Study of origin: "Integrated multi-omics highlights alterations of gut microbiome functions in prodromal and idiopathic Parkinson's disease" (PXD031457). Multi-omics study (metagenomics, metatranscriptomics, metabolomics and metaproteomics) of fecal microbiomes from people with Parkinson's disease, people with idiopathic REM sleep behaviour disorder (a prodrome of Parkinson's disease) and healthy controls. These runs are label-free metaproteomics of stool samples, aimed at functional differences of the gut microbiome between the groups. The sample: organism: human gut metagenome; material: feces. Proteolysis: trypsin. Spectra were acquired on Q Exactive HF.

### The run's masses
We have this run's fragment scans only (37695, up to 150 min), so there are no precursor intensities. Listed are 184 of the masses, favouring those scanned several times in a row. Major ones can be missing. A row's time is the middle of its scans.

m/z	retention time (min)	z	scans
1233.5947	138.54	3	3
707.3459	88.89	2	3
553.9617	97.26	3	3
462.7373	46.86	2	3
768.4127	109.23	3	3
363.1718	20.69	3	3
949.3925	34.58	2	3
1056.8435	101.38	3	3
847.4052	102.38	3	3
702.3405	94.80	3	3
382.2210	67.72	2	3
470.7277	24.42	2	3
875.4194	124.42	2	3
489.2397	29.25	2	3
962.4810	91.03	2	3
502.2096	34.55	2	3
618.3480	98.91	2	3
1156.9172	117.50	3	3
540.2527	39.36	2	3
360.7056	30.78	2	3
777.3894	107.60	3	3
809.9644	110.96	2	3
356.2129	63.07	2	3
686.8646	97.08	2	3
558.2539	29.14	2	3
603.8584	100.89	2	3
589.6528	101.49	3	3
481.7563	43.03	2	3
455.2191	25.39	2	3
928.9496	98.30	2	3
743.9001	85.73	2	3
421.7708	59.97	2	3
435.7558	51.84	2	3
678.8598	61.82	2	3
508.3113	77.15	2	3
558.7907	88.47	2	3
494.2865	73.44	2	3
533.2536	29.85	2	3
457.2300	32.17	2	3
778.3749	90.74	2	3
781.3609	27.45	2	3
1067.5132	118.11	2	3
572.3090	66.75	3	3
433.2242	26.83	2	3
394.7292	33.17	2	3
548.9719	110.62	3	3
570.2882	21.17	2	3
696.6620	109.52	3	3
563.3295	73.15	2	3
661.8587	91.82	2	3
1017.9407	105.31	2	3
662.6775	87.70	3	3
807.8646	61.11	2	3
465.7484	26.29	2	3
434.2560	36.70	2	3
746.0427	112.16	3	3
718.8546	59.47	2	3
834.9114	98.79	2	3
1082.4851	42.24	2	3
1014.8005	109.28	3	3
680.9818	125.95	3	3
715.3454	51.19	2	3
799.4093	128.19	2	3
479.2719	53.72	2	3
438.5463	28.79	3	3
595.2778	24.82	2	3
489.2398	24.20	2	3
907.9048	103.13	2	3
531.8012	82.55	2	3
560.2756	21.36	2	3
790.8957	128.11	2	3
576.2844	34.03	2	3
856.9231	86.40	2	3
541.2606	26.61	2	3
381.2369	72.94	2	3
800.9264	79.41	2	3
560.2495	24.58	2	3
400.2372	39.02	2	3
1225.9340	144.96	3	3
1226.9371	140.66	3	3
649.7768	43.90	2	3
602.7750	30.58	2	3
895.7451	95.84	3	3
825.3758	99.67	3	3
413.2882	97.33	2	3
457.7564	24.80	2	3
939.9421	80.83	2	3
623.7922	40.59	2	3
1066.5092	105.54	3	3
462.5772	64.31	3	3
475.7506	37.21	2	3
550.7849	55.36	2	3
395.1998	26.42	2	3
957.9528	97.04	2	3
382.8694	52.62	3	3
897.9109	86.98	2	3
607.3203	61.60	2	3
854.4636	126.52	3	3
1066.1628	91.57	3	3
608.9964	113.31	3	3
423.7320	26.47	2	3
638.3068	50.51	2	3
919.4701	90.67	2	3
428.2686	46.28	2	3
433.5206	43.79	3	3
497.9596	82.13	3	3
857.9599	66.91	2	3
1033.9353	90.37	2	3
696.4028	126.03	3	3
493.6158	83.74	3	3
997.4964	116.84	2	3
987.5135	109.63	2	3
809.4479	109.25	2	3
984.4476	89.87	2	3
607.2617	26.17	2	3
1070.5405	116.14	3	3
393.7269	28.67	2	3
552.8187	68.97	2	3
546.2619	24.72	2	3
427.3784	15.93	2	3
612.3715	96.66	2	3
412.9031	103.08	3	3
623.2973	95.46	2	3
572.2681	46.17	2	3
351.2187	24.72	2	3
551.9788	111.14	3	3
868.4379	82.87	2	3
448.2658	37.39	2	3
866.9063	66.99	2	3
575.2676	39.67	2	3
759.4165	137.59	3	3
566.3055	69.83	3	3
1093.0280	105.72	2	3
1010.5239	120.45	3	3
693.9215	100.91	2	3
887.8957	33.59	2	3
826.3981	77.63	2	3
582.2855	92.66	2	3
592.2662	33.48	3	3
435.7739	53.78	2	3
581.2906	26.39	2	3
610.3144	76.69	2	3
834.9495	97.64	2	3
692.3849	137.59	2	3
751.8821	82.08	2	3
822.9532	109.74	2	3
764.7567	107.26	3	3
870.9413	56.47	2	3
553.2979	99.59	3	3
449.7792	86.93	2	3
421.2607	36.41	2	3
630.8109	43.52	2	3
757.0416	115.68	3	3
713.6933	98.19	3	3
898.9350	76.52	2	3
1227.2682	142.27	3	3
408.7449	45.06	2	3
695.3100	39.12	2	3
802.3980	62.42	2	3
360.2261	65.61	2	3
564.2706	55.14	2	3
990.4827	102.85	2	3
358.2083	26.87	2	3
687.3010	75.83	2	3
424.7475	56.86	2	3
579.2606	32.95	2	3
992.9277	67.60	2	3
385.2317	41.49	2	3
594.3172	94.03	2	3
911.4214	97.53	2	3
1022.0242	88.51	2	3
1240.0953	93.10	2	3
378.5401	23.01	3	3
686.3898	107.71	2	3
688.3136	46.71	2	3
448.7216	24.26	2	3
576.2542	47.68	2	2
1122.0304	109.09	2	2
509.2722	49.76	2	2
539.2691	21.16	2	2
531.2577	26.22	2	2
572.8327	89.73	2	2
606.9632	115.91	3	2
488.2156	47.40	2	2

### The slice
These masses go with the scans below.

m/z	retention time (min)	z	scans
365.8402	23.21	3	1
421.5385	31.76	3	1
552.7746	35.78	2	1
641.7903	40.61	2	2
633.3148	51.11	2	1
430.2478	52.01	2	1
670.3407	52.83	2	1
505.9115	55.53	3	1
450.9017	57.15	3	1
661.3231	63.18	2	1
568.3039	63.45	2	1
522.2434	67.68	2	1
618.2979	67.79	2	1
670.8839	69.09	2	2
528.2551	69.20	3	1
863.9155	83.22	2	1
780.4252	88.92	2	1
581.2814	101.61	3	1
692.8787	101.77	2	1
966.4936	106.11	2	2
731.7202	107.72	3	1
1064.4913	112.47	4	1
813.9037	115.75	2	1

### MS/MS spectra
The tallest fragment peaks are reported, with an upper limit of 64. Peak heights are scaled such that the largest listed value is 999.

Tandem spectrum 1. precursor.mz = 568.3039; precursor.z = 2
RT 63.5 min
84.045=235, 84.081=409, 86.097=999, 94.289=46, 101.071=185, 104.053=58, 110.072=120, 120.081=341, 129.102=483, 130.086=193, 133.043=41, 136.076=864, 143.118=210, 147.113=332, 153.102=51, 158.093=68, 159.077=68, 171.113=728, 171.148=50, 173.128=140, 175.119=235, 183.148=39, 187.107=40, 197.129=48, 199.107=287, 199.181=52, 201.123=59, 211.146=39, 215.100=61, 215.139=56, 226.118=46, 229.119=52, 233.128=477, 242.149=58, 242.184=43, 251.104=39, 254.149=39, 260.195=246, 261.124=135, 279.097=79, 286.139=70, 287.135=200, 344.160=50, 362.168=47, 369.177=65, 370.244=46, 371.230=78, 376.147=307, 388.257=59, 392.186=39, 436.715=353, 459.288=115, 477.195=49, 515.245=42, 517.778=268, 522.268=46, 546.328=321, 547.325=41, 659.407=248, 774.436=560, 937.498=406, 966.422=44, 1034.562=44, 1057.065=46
Peptide call: TPYDLSAQLK, probability 99%
Fragment ions:
mz,ion
84.05,Imm-Q-NH3
84.08,Imm-K-NH3
86.10,Imm-L/I
101.07,Imm-Q
129.10,y1-H2O
130.09,y1-NH3
136.08,Imm-Y
147.11,y1
159.08,int. SA
171.11,a2
173.13,int. LS-CO
199.11,b2
201.12,int. LS
229.12,int. DL
233.13,int. PY-CO
242.15,int. QL
242.18,y2-H2O
251.10,int. YD-CO
260.20,y2
261.12,int. PY
279.10,int. YD
287.14,int. SAQ
344.16,b3-H2O
362.17,b3
370.24,y3-H2O
371.23,y3-NH3
376.15,int. PYD
388.26,y3
459.29,y4
477.20,b4
517.78,y9++
546.33,y5
659.41,y6
774.44,y7
937.50,y8
1034.56,y9

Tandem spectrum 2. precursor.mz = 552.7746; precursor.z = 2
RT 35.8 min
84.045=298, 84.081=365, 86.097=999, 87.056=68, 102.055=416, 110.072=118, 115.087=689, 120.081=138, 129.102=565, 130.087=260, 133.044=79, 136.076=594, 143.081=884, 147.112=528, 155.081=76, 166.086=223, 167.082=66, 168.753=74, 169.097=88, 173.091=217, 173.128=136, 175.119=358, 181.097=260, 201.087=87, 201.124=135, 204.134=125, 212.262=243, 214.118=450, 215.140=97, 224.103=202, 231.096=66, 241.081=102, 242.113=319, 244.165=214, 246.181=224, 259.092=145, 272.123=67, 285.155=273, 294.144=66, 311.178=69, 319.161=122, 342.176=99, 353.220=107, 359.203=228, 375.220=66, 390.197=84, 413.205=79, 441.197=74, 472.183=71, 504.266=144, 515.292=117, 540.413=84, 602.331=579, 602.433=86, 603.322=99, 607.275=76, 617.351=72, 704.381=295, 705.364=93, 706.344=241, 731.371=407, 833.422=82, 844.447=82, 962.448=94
Peptide call: AAEESIEEVK, probability 99%
Fragment ions:
mz,ion
84.05,Imm-E-H2O
84.08,Imm-K-NH3
86.10,Imm-L/I
102.06,Imm-E
115.09,a2
129.10,y1-H2O
130.09,y1-NH3
143.08,b2
147.11,y1
246.18,y2
272.12,b3
375.22,y3
504.27,y4
617.35,y5
704.38,y6
833.42,y7

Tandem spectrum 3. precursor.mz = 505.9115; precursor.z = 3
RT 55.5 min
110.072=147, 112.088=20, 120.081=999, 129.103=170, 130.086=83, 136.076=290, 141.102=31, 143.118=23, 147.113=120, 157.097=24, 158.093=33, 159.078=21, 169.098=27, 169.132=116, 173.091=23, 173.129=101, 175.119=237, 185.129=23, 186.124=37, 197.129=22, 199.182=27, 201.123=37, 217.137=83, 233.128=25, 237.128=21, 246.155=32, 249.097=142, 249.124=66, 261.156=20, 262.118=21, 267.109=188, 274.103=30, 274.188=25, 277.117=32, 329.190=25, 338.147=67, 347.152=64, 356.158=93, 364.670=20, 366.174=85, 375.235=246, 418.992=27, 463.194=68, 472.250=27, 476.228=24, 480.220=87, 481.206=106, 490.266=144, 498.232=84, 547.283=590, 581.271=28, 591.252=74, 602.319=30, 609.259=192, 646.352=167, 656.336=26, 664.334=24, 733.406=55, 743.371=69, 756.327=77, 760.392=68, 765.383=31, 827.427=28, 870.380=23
Peptide call: EHVDQFNVGDTVR, probability 99%
Fragment ions:
mz,ion
110.07,Imm-H
112.09,Imm-R-NH3
120.08,Imm-F
129.10,int. VG-CO
157.10,int. VG
158.09,y1-NH3
173.13,int. TV-CO
175.12,y1
201.12,int. TV
249.10,b2-H2O
262.12,int. FN
267.11,b2
274.10,int. GDT
274.19,y2
366.17,b3
375.24,y3
463.19,b4-H2O
472.25,y4-H2O
476.23,b8-H2O++
480.22,int. HVDQ
481.21,b4
490.27,y4
547.28,y5
581.27,a5
591.25,b5-H2O
609.26,b5
646.35,y6
743.37,y7-NH3
756.33,b6
760.39,y7
870.38,b7

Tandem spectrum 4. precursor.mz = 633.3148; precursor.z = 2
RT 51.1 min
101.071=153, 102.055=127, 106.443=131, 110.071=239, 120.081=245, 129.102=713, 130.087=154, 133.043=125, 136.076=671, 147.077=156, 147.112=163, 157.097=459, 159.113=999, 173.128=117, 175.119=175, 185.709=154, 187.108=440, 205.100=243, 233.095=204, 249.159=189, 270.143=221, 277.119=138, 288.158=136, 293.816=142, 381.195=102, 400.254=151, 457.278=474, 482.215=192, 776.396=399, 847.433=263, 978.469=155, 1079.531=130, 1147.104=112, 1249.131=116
Peptide call: SVTMASTMGPGVK, probability 99%
Fragment ions:
mz,ion
129.10,y1-H2O
130.09,y1-NH3
147.11,y1
157.10,int. GV
159.11,a2
187.11,b2
205.10,int. TM-CO
233.10,int. TM
270.14,b3-H2O
288.16,b3
400.25,y4
457.28,y5
776.40,y8
847.43,y9
978.47,y10
1079.53,y11

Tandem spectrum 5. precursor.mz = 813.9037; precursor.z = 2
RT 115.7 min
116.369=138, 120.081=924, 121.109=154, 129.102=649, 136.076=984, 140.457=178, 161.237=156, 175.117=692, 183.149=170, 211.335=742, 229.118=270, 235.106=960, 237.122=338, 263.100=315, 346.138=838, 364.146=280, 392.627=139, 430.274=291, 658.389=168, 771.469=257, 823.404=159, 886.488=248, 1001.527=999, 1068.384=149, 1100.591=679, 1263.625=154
Peptide call: DFTYVDDIVEGVVR, probability 99%
Fragment ions:
mz,ion
120.08,Imm-F
136.08,Imm-Y
175.12,y1
229.12,int. DI
235.11,a2
263.10,b2
346.14,b3-H2O
364.15,b3
430.27,y4
658.39,y6
771.47,y7
886.49,y8
1001.53,y9
1100.59,y10
1263.63,y11

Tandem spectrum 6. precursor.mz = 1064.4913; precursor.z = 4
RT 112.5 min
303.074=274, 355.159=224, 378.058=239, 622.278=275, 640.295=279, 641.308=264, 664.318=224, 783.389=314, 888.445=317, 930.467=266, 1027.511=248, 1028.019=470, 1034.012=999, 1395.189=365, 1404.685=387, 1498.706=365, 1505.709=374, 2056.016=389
Peptide call: none found

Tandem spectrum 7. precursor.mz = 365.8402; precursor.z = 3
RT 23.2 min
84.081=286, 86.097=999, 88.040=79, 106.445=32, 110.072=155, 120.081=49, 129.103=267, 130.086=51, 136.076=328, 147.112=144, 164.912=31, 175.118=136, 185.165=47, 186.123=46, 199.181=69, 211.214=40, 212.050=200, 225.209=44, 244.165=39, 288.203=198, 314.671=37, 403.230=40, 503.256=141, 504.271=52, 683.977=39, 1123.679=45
Peptide call: unassigned

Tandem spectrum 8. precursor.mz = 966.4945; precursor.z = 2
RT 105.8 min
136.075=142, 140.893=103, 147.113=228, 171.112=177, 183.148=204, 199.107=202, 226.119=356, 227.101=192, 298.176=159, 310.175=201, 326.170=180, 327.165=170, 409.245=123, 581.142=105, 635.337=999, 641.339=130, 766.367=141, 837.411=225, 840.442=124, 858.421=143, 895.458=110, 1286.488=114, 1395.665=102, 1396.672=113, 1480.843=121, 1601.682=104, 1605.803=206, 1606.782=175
Peptide call: TPQPISTLEQAMPEVYK, probability 99%
Fragment ions:
mz,ion
136.08,Imm-Y
147.11,y1
171.11,a2
199.11,b2
226.12,int. PQ
227.10,int. PE
298.18,int. PIS
310.18,y2
326.17,int. PEV
327.17,b3
409.25,y3
635.34,y5
766.37,y6
837.41,y7
858.42,y15-H2O++
1395.67,y12
1396.67,y12 M+1
1605.80,y14

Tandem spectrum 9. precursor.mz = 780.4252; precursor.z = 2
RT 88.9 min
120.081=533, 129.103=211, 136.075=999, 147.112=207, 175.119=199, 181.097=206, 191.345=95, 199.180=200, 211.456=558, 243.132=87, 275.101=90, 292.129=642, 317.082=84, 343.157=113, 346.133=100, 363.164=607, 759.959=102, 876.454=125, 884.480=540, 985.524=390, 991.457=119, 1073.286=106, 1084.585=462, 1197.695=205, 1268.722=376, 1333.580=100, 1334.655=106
Peptide call: YQAIVTPIEIAGER, probability 90%
Fragment ions:
mz,ion
136.08,Imm-Y
175.12,y1
243.13,int. IE
275.10,b2-NH3
292.13,b2
346.13,b3-NH3
363.16,b3
884.48,y8
985.52,y9
1084.59,y10
1197.70,y11
1268.72,y12

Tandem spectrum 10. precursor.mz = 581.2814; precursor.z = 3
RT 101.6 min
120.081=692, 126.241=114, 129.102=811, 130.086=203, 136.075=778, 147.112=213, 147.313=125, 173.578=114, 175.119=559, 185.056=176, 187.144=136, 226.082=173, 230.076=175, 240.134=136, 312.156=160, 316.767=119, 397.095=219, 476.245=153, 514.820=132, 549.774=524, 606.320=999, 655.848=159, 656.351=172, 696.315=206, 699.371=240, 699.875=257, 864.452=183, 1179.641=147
Peptide call: DNDSVIFFNFRPDR, probability 99%
Fragment ions:
mz,ion
120.08,Imm-F
175.12,y1
230.08,b2
476.25,y7++
549.77,y8++
606.32,y9++
655.85,y10++
656.35,y10++ M+1
699.37,y11++
699.88,y11++ M+1

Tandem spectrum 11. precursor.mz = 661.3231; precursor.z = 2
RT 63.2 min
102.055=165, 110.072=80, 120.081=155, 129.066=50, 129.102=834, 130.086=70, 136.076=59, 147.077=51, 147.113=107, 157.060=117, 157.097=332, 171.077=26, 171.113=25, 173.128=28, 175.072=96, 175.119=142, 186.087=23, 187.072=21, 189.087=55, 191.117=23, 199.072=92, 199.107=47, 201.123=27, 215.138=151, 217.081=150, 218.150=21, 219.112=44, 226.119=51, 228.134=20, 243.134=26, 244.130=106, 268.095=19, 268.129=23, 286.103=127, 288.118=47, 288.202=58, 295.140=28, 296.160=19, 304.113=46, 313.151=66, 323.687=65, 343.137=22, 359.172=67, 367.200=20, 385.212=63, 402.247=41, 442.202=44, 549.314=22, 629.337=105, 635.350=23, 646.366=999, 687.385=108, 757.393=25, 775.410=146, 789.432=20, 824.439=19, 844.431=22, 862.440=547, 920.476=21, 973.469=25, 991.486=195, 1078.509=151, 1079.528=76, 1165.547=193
Peptide call: GVSSESEPFNLR, probability 99%
Fragment ions:
mz,ion
102.06,Imm-E
120.08,Imm-F
129.10,a2
147.08,int. SS-CO
157.06,int. SS-H2O
157.10,b2
175.07,int. SS
175.12,y1
189.09,int. SE-CO
199.07,int. SE-H2O
217.08,int. SE
226.12,b3-H2O
228.13,int. NL
244.13,b3
286.10,int. SSE-H2O
288.20,y2
304.11,int. SSE
313.15,b4-H2O
359.17,int. PFN
402.25,y3
549.31,y4
629.34,y5-NH3
646.37,y5
757.39,y6-H2O
775.41,y6
844.43,y7-H2O
862.44,y7
973.47,y8-H2O
991.49,y8
1078.51,y9
1165.55,y10

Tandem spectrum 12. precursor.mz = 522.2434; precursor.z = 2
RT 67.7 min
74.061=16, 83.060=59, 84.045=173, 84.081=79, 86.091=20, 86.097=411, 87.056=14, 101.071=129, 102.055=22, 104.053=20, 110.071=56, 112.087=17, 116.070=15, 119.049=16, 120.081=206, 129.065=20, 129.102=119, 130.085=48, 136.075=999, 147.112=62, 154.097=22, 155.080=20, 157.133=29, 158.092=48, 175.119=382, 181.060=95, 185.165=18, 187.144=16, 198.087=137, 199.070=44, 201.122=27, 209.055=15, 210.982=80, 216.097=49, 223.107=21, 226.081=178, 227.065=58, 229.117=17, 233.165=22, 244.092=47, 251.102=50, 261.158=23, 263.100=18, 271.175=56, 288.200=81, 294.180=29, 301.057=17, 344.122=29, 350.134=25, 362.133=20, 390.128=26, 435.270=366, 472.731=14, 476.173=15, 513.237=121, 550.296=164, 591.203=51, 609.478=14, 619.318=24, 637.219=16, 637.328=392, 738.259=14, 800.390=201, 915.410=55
Peptide call: QDYSDFLR, probability 99%
Fragment ions:
mz,ion
84.05,Imm-Q-NH3
86.10,Imm-L/I
101.07,a1
112.09,Imm-R-NH3
120.08,Imm-F
136.08,Imm-Y
158.09,y1-NH3
175.12,y1
216.10,a2
223.11,int. YS-CO
226.08,b2-H2O
227.07,b2-NH3
233.17,int. FL-CO
244.09,b2
251.10,int. YS
261.16,int. FL
263.10,int. DF
271.18,y2-NH3
288.20,y2
350.13,int. SDF
390.13,b3-NH3
435.27,y3
476.17,b4-H2O
513.24,precursor-H2O++
550.30,y4
591.20,b5-H2O
619.32,y5-H2O
637.33,y5
800.39,y6
915.41,y7

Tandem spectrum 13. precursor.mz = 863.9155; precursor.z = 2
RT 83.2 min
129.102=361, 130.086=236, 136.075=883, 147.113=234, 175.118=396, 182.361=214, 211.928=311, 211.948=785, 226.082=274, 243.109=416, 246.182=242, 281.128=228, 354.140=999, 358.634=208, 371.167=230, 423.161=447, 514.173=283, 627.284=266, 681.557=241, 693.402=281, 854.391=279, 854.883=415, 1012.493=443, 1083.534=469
Peptide call: QNQC(cam)IAFGDGLNYVK, probability 98%
Fragment ions:
mz,ion
129.10,y1-H2O
130.09,y1-NH3
136.08,Imm-Y
147.11,y1
226.08,b2-NH3
243.11,b2
246.18,y2
354.14,b3-NH3
371.17,b3
514.17,b4-NH3
693.40,y6
1012.49,y9
1083.53,y10

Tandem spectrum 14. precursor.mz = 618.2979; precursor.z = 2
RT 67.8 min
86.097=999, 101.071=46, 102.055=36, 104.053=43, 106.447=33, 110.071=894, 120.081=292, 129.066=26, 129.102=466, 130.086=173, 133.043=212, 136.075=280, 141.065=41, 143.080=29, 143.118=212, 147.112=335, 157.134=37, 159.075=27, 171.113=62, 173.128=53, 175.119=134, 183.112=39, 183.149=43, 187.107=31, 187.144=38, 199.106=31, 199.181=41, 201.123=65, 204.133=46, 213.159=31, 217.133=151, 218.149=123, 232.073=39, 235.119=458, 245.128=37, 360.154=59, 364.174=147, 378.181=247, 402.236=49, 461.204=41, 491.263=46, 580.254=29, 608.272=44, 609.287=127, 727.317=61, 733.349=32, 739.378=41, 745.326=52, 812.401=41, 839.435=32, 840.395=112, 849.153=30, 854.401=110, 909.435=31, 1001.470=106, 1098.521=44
Peptide call: HPFDTFIC(cam)AK, probability 99%
Fragment ions:
mz,ion
86.10,Imm-L/I
110.07,Imm-H
120.08,Imm-F
129.10,y1-H2O
130.09,y1-NH3
133.04,Imm-C(cam)
147.11,y1
201.12,y2-NH3
217.13,int. PF-CO
218.15,y2
232.07,int. C(cam)A
235.12,b2
245.13,int. PF
360.15,int. PFD
364.17,b3-H2O
378.18,y3
461.20,int. PFDT
491.26,y4
580.25,b5-H2O
608.27,int. PFDTF
609.29,precursor-H2O++
727.32,b6-H2O
739.38,y6
745.33,b6
840.40,b7-H2O
854.40,y7
1001.47,y8
1098.52,y9

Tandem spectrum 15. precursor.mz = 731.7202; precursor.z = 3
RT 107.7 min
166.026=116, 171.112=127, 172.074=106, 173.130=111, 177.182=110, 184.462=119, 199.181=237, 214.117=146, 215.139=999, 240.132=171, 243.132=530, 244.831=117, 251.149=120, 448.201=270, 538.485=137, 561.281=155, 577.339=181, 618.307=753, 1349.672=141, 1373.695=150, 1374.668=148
Peptide call: IEAGVIHVGDEVEILGLGEDK isolated at M+1, probability 90%
Fragment ions:
mz,ion
171.11,int. LG
215.14,a2
243.13,b2
251.15,int. IH
448.20,y4
561.28,y5
618.31,y6

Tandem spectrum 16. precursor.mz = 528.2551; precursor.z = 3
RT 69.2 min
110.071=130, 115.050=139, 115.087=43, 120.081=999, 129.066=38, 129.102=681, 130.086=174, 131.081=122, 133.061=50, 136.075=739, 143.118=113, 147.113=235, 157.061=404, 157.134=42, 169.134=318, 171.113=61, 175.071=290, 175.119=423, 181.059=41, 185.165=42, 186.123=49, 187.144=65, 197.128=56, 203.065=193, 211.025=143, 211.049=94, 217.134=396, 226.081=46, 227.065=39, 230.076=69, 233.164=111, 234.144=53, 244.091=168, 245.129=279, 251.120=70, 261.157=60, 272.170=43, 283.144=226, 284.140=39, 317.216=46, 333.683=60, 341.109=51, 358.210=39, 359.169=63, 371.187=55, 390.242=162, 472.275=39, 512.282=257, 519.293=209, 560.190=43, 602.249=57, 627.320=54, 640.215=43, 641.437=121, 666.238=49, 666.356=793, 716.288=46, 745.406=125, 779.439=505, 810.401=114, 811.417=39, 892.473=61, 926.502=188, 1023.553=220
Peptide call: SDQDNPFIFESKR, probability 99%
Fragment ions:
mz,ion
120.08,Imm-F
175.07,a2
175.12,y1
203.07,b2
217.13,int. PF-CO
230.08,int. DN
233.16,int. FI-CO
244.09,int. DQ
245.13,int. PF
261.16,int. FI
333.68,y5++
358.21,int. PFI
359.17,int. NPF
390.24,y3
512.28,y8++
519.29,y4
560.19,b5
640.22,b6-NH3
666.36,y5
779.44,y6
926.50,y7
1023.55,y8

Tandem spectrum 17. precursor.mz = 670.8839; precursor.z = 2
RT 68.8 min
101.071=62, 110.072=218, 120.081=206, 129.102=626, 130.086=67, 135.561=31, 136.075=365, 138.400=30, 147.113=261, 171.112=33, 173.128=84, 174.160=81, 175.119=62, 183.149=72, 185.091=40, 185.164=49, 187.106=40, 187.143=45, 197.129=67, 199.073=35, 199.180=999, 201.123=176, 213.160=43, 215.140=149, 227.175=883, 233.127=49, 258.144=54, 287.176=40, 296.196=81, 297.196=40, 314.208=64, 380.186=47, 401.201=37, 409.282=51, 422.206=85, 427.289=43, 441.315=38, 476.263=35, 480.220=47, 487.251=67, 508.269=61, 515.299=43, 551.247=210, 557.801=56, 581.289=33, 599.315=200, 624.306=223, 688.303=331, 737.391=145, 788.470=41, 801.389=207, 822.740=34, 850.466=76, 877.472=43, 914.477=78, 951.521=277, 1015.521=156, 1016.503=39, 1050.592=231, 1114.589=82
Peptide call: ILVTLLHEM(ox)QK, probability 99%
Fragment ions:
mz,ion
101.07,Imm-Q
110.07,Imm-H
129.10,y1-H2O
130.09,y1-NH3
147.11,y1
173.13,int. VT-CO
185.16,int. LV-CO
187.14,int. TL-CO
197.13,int. TL-H2O
199.18,a2
201.12,int. VT
213.16,int. LV
215.14,int. TL
227.18,b2
258.14,y2-NH3
296.20,int. LVT-H2O
314.21,int. LVT
401.20,y6++
409.28,b4-H2O
422.21,y3
427.29,b4
476.26,y8-CH4SO++
487.25,y4-CH4SO
508.27,y8++
551.25,y4
557.80,y9++
624.31,y5-CH4SO
688.30,y5
737.39,y6-CH4SO
801.39,y6
914.48,y7
951.52,y8-CH4SO
1015.52,y8
1050.59,y9-CH4SO
1114.59,y9

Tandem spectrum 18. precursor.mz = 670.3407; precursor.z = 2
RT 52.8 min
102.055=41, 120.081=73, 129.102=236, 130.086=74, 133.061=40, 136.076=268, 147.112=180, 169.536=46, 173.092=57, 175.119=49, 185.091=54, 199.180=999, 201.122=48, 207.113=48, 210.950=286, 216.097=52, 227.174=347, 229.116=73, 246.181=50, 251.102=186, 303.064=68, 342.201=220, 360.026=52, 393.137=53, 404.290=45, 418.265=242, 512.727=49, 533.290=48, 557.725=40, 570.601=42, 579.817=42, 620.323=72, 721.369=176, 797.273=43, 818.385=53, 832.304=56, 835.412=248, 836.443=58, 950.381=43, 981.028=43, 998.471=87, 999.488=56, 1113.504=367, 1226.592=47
Peptide call: ILDYNTSDTAVK, probability 99%
Fragment ions:
mz,ion
129.10,y1-H2O
130.09,y1-NH3
136.08,Imm-Y
147.11,y1
173.09,int. TA
199.18,a2
201.12,int. LD-CO
216.10,int. NT
227.17,b2
229.12,int. LD
246.18,y2
342.20,b3
393.14,int. DYN
418.27,y4
533.29,y5
620.32,y6
721.37,y7
818.39,y8-NH3
835.41,y8
998.47,y9
1113.50,y10
1226.59,y11

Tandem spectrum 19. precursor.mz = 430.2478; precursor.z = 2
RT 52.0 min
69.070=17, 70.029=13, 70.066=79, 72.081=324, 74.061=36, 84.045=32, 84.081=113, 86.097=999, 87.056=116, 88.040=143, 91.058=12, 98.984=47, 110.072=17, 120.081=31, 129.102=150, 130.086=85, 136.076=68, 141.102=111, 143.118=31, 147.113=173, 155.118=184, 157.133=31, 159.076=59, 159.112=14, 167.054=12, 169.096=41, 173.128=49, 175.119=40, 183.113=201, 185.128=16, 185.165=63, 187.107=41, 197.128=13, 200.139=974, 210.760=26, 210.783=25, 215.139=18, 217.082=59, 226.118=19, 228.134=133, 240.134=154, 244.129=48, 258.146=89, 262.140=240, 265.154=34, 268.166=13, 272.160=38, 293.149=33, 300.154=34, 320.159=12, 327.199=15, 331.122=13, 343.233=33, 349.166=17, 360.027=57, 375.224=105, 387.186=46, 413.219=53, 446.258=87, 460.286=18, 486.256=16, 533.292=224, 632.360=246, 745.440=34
Peptide call: NIVSALDK, probability 99%
Fragment ions:
mz,ion
72.08,Imm-V
84.08,Imm-K-NH3
86.10,Imm-L/I
87.06,a1
88.04,Imm-D
129.10,y1-H2O
130.09,y1-NH3
147.11,y1
157.13,int. AL-CO
159.08,int. SA
159.11,int. VS-CO
169.10,int. VS-H2O
185.13,int. AL
187.11,int. VS
200.14,a2
228.13,b2
244.13,y2-H2O
258.15,y5-H2O++
262.14,y2
272.16,int. SAL
300.15,int. ALD
327.20,b3
375.22,y3
387.19,int. SALD
446.26,y4
533.29,y5
632.36,y6
745.44,y7

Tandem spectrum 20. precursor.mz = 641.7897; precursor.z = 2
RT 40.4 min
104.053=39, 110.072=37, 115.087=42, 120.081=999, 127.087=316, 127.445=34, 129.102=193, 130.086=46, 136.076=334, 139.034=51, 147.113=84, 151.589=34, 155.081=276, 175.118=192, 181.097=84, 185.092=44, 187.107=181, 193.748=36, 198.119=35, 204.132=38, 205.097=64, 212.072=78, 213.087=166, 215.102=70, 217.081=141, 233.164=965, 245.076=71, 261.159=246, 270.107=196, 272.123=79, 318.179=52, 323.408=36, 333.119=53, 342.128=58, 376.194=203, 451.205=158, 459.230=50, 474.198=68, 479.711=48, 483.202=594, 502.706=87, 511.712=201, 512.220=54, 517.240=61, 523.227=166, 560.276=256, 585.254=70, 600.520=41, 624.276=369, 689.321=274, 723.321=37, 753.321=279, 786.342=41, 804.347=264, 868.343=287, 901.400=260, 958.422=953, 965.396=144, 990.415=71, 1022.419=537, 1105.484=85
Peptide call: IFGPDETM(ox)SNR, probability 99%
Fragment ions:
mz,ion
104.05,Imm-M
120.08,Imm-F
127.09,int. GP-CO
155.08,int. GP
175.12,y1
185.09,int. PD-CO
205.10,int. FG
213.09,int. PD
217.08,int. DE-CO
233.16,a2
245.08,int. DE
261.16,b2
270.11,int. GPD
318.18,b3
342.13,int. PDE
376.19,y3
451.21,y8-CH4SO++
459.23,y4-CH4SO
474.20,y8-H2O++
479.71,y9-CH4SO++
483.20,y8++
502.71,y9-H2O++
511.71,y9++
523.23,y4
560.28,y5-CH4SO
624.28,y5
689.32,y6-CH4SO
753.32,y6
804.35,y7-CH4SO
868.34,y7
901.40,y8-CH4SO
958.42,y9-CH4SO
965.40,y8
1022.42,y9
1105.48,y10-CH4SO

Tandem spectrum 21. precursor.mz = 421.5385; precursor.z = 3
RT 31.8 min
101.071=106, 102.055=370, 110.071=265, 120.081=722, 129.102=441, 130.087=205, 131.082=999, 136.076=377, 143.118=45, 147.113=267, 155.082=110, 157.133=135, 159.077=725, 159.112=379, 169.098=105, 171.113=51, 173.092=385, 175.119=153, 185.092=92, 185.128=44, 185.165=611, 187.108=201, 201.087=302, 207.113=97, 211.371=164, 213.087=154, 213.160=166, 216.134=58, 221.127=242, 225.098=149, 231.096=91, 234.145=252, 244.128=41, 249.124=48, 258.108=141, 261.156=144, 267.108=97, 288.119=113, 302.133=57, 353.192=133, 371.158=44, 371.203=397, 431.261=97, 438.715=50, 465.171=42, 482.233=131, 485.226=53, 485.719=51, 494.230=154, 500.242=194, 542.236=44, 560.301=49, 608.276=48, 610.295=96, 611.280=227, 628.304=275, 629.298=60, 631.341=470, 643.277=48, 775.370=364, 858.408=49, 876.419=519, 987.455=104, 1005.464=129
Peptide call: VSAETFQEHSK, probability 99%
Fragment ions:
mz,ion
101.07,Imm-Q
102.06,Imm-E
110.07,Imm-H
120.08,Imm-F
129.10,y1-H2O
130.09,y1-NH3
131.08,int. SA-CO
147.11,y1
159.08,int. SA
159.11,a2
169.10,b2-H2O
173.09,int. AE-CO
187.11,b2
201.09,int. AE
213.09,int. ET-H2O
216.13,y2-H2O
221.13,int. TF-CO
225.10,int. HS
231.10,int. ET
234.15,y2
249.12,int. TF
258.11,int. QE
267.11,int. EH
288.12,int. SAE
302.13,int. AET
353.19,y3-H2O
371.20,y3
438.72,y7++
482.23,y4-H2O
494.23,y8-H2O++
500.24,y4
542.24,int. FQEH
610.30,y5-H2O
611.28,y5-NH3
628.30,y5
775.37,y6
858.41,y7-H2O
876.42,y7
987.46,y8-H2O
1005.46,y8

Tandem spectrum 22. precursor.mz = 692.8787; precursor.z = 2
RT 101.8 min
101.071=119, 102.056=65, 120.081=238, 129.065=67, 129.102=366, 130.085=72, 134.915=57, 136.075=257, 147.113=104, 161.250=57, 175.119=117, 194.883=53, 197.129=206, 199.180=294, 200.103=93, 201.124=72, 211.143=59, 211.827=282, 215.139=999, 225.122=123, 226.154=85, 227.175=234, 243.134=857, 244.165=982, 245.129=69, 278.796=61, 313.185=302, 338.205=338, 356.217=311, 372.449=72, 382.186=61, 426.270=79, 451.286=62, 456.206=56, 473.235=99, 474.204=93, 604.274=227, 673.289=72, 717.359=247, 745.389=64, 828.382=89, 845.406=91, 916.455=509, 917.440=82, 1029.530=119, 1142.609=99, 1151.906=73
Peptide call: EILLAQIMNDPK, probability 99%
Fragment ions:
mz,ion
101.07,Imm-Q
102.06,a1
129.10,y1-H2O
130.09,y1-NH3
147.11,y1
199.18,int. IL-CO
200.10,int. AQ
215.14,a2
225.12,b2-H2O
226.15,y2-H2O
227.18,int. IL
243.13,b2
244.17,y2
245.13,int. IM
313.19,int. LAQ
338.21,b3-H2O
356.22,b3
426.27,int. LLAQ
451.29,b4-H2O
456.21,y4-NH3
473.24,y4
474.20,int. IMND
604.27,y5
717.36,y6
828.38,y7-NH3
845.41,y7
916.46,y8
1029.53,y9
1142.61,y10

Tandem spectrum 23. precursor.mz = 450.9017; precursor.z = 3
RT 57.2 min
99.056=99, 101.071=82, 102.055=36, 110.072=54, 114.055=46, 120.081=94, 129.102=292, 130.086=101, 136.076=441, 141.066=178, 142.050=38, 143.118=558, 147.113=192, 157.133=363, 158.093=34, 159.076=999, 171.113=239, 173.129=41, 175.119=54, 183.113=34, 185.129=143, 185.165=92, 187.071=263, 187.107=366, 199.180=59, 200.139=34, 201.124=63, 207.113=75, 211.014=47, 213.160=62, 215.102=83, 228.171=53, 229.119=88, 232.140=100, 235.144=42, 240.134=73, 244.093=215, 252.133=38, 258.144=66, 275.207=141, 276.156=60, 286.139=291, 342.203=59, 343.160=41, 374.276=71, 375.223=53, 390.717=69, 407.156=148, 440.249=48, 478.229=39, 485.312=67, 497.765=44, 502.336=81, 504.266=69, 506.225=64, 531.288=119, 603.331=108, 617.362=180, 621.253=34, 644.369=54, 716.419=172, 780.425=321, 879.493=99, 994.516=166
Peptide call: DAGLDVYDQVKK, probability 99%
Fragment ions:
mz,ion
101.07,Imm-Q
129.10,y1-H2O
130.09,y1-NH3
136.08,Imm-Y
143.12,int. GL-CO
147.11,y1
159.08,a2
171.11,int. GL
187.07,b2
187.11,int. DV-CO
201.12,int. LD-CO
215.10,int. DV
228.17,int. VK
229.12,int. LD
244.09,b3
275.21,y2
286.14,int. GLD
343.16,int. DQV
374.28,y3
390.72,y6++
407.16,int. YDQ
440.25,y7++
485.31,y4-NH3
497.77,y8++
502.34,y4
506.23,int. VYDQ
617.36,y5
780.43,y6
879.49,y7
994.52,y8

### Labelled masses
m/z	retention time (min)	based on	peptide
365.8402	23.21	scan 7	unlabelled
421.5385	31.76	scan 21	VSAETFQEHSK
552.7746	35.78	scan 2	AAEESIEEVK
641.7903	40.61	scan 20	IFGPDETM(ox)SNR
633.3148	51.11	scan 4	SVTMASTMGPGVK
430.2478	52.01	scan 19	NIVSALDK
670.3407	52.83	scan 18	ILDYNTSDTAVK
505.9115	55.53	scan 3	EHVDQFNVGDTVR
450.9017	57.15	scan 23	DAGLDVYDQVKK
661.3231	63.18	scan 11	GVSSESEPFNLR
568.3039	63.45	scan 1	TPYDLSAQLK
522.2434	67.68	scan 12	QDYSDFLR
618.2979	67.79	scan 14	HPFDTFIC(cam)AK
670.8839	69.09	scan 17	ILVTLLHEM(ox)QK
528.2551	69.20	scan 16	SDQDNPFIFESKR
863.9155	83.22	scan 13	QNQC(cam)IAFGDGLNYVK
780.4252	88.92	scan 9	YQAIVTPIEIAGER
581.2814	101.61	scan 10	DNDSVIFFNFRPDR
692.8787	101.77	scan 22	EILLAQIMNDPK
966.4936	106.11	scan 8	TPQPISTLEQAMPEVYK
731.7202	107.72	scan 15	IEAGVIHVGDEVEILGLGEDK isolated at M+1
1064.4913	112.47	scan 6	unlabelled
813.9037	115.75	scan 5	DFTYVDDIVEGVVR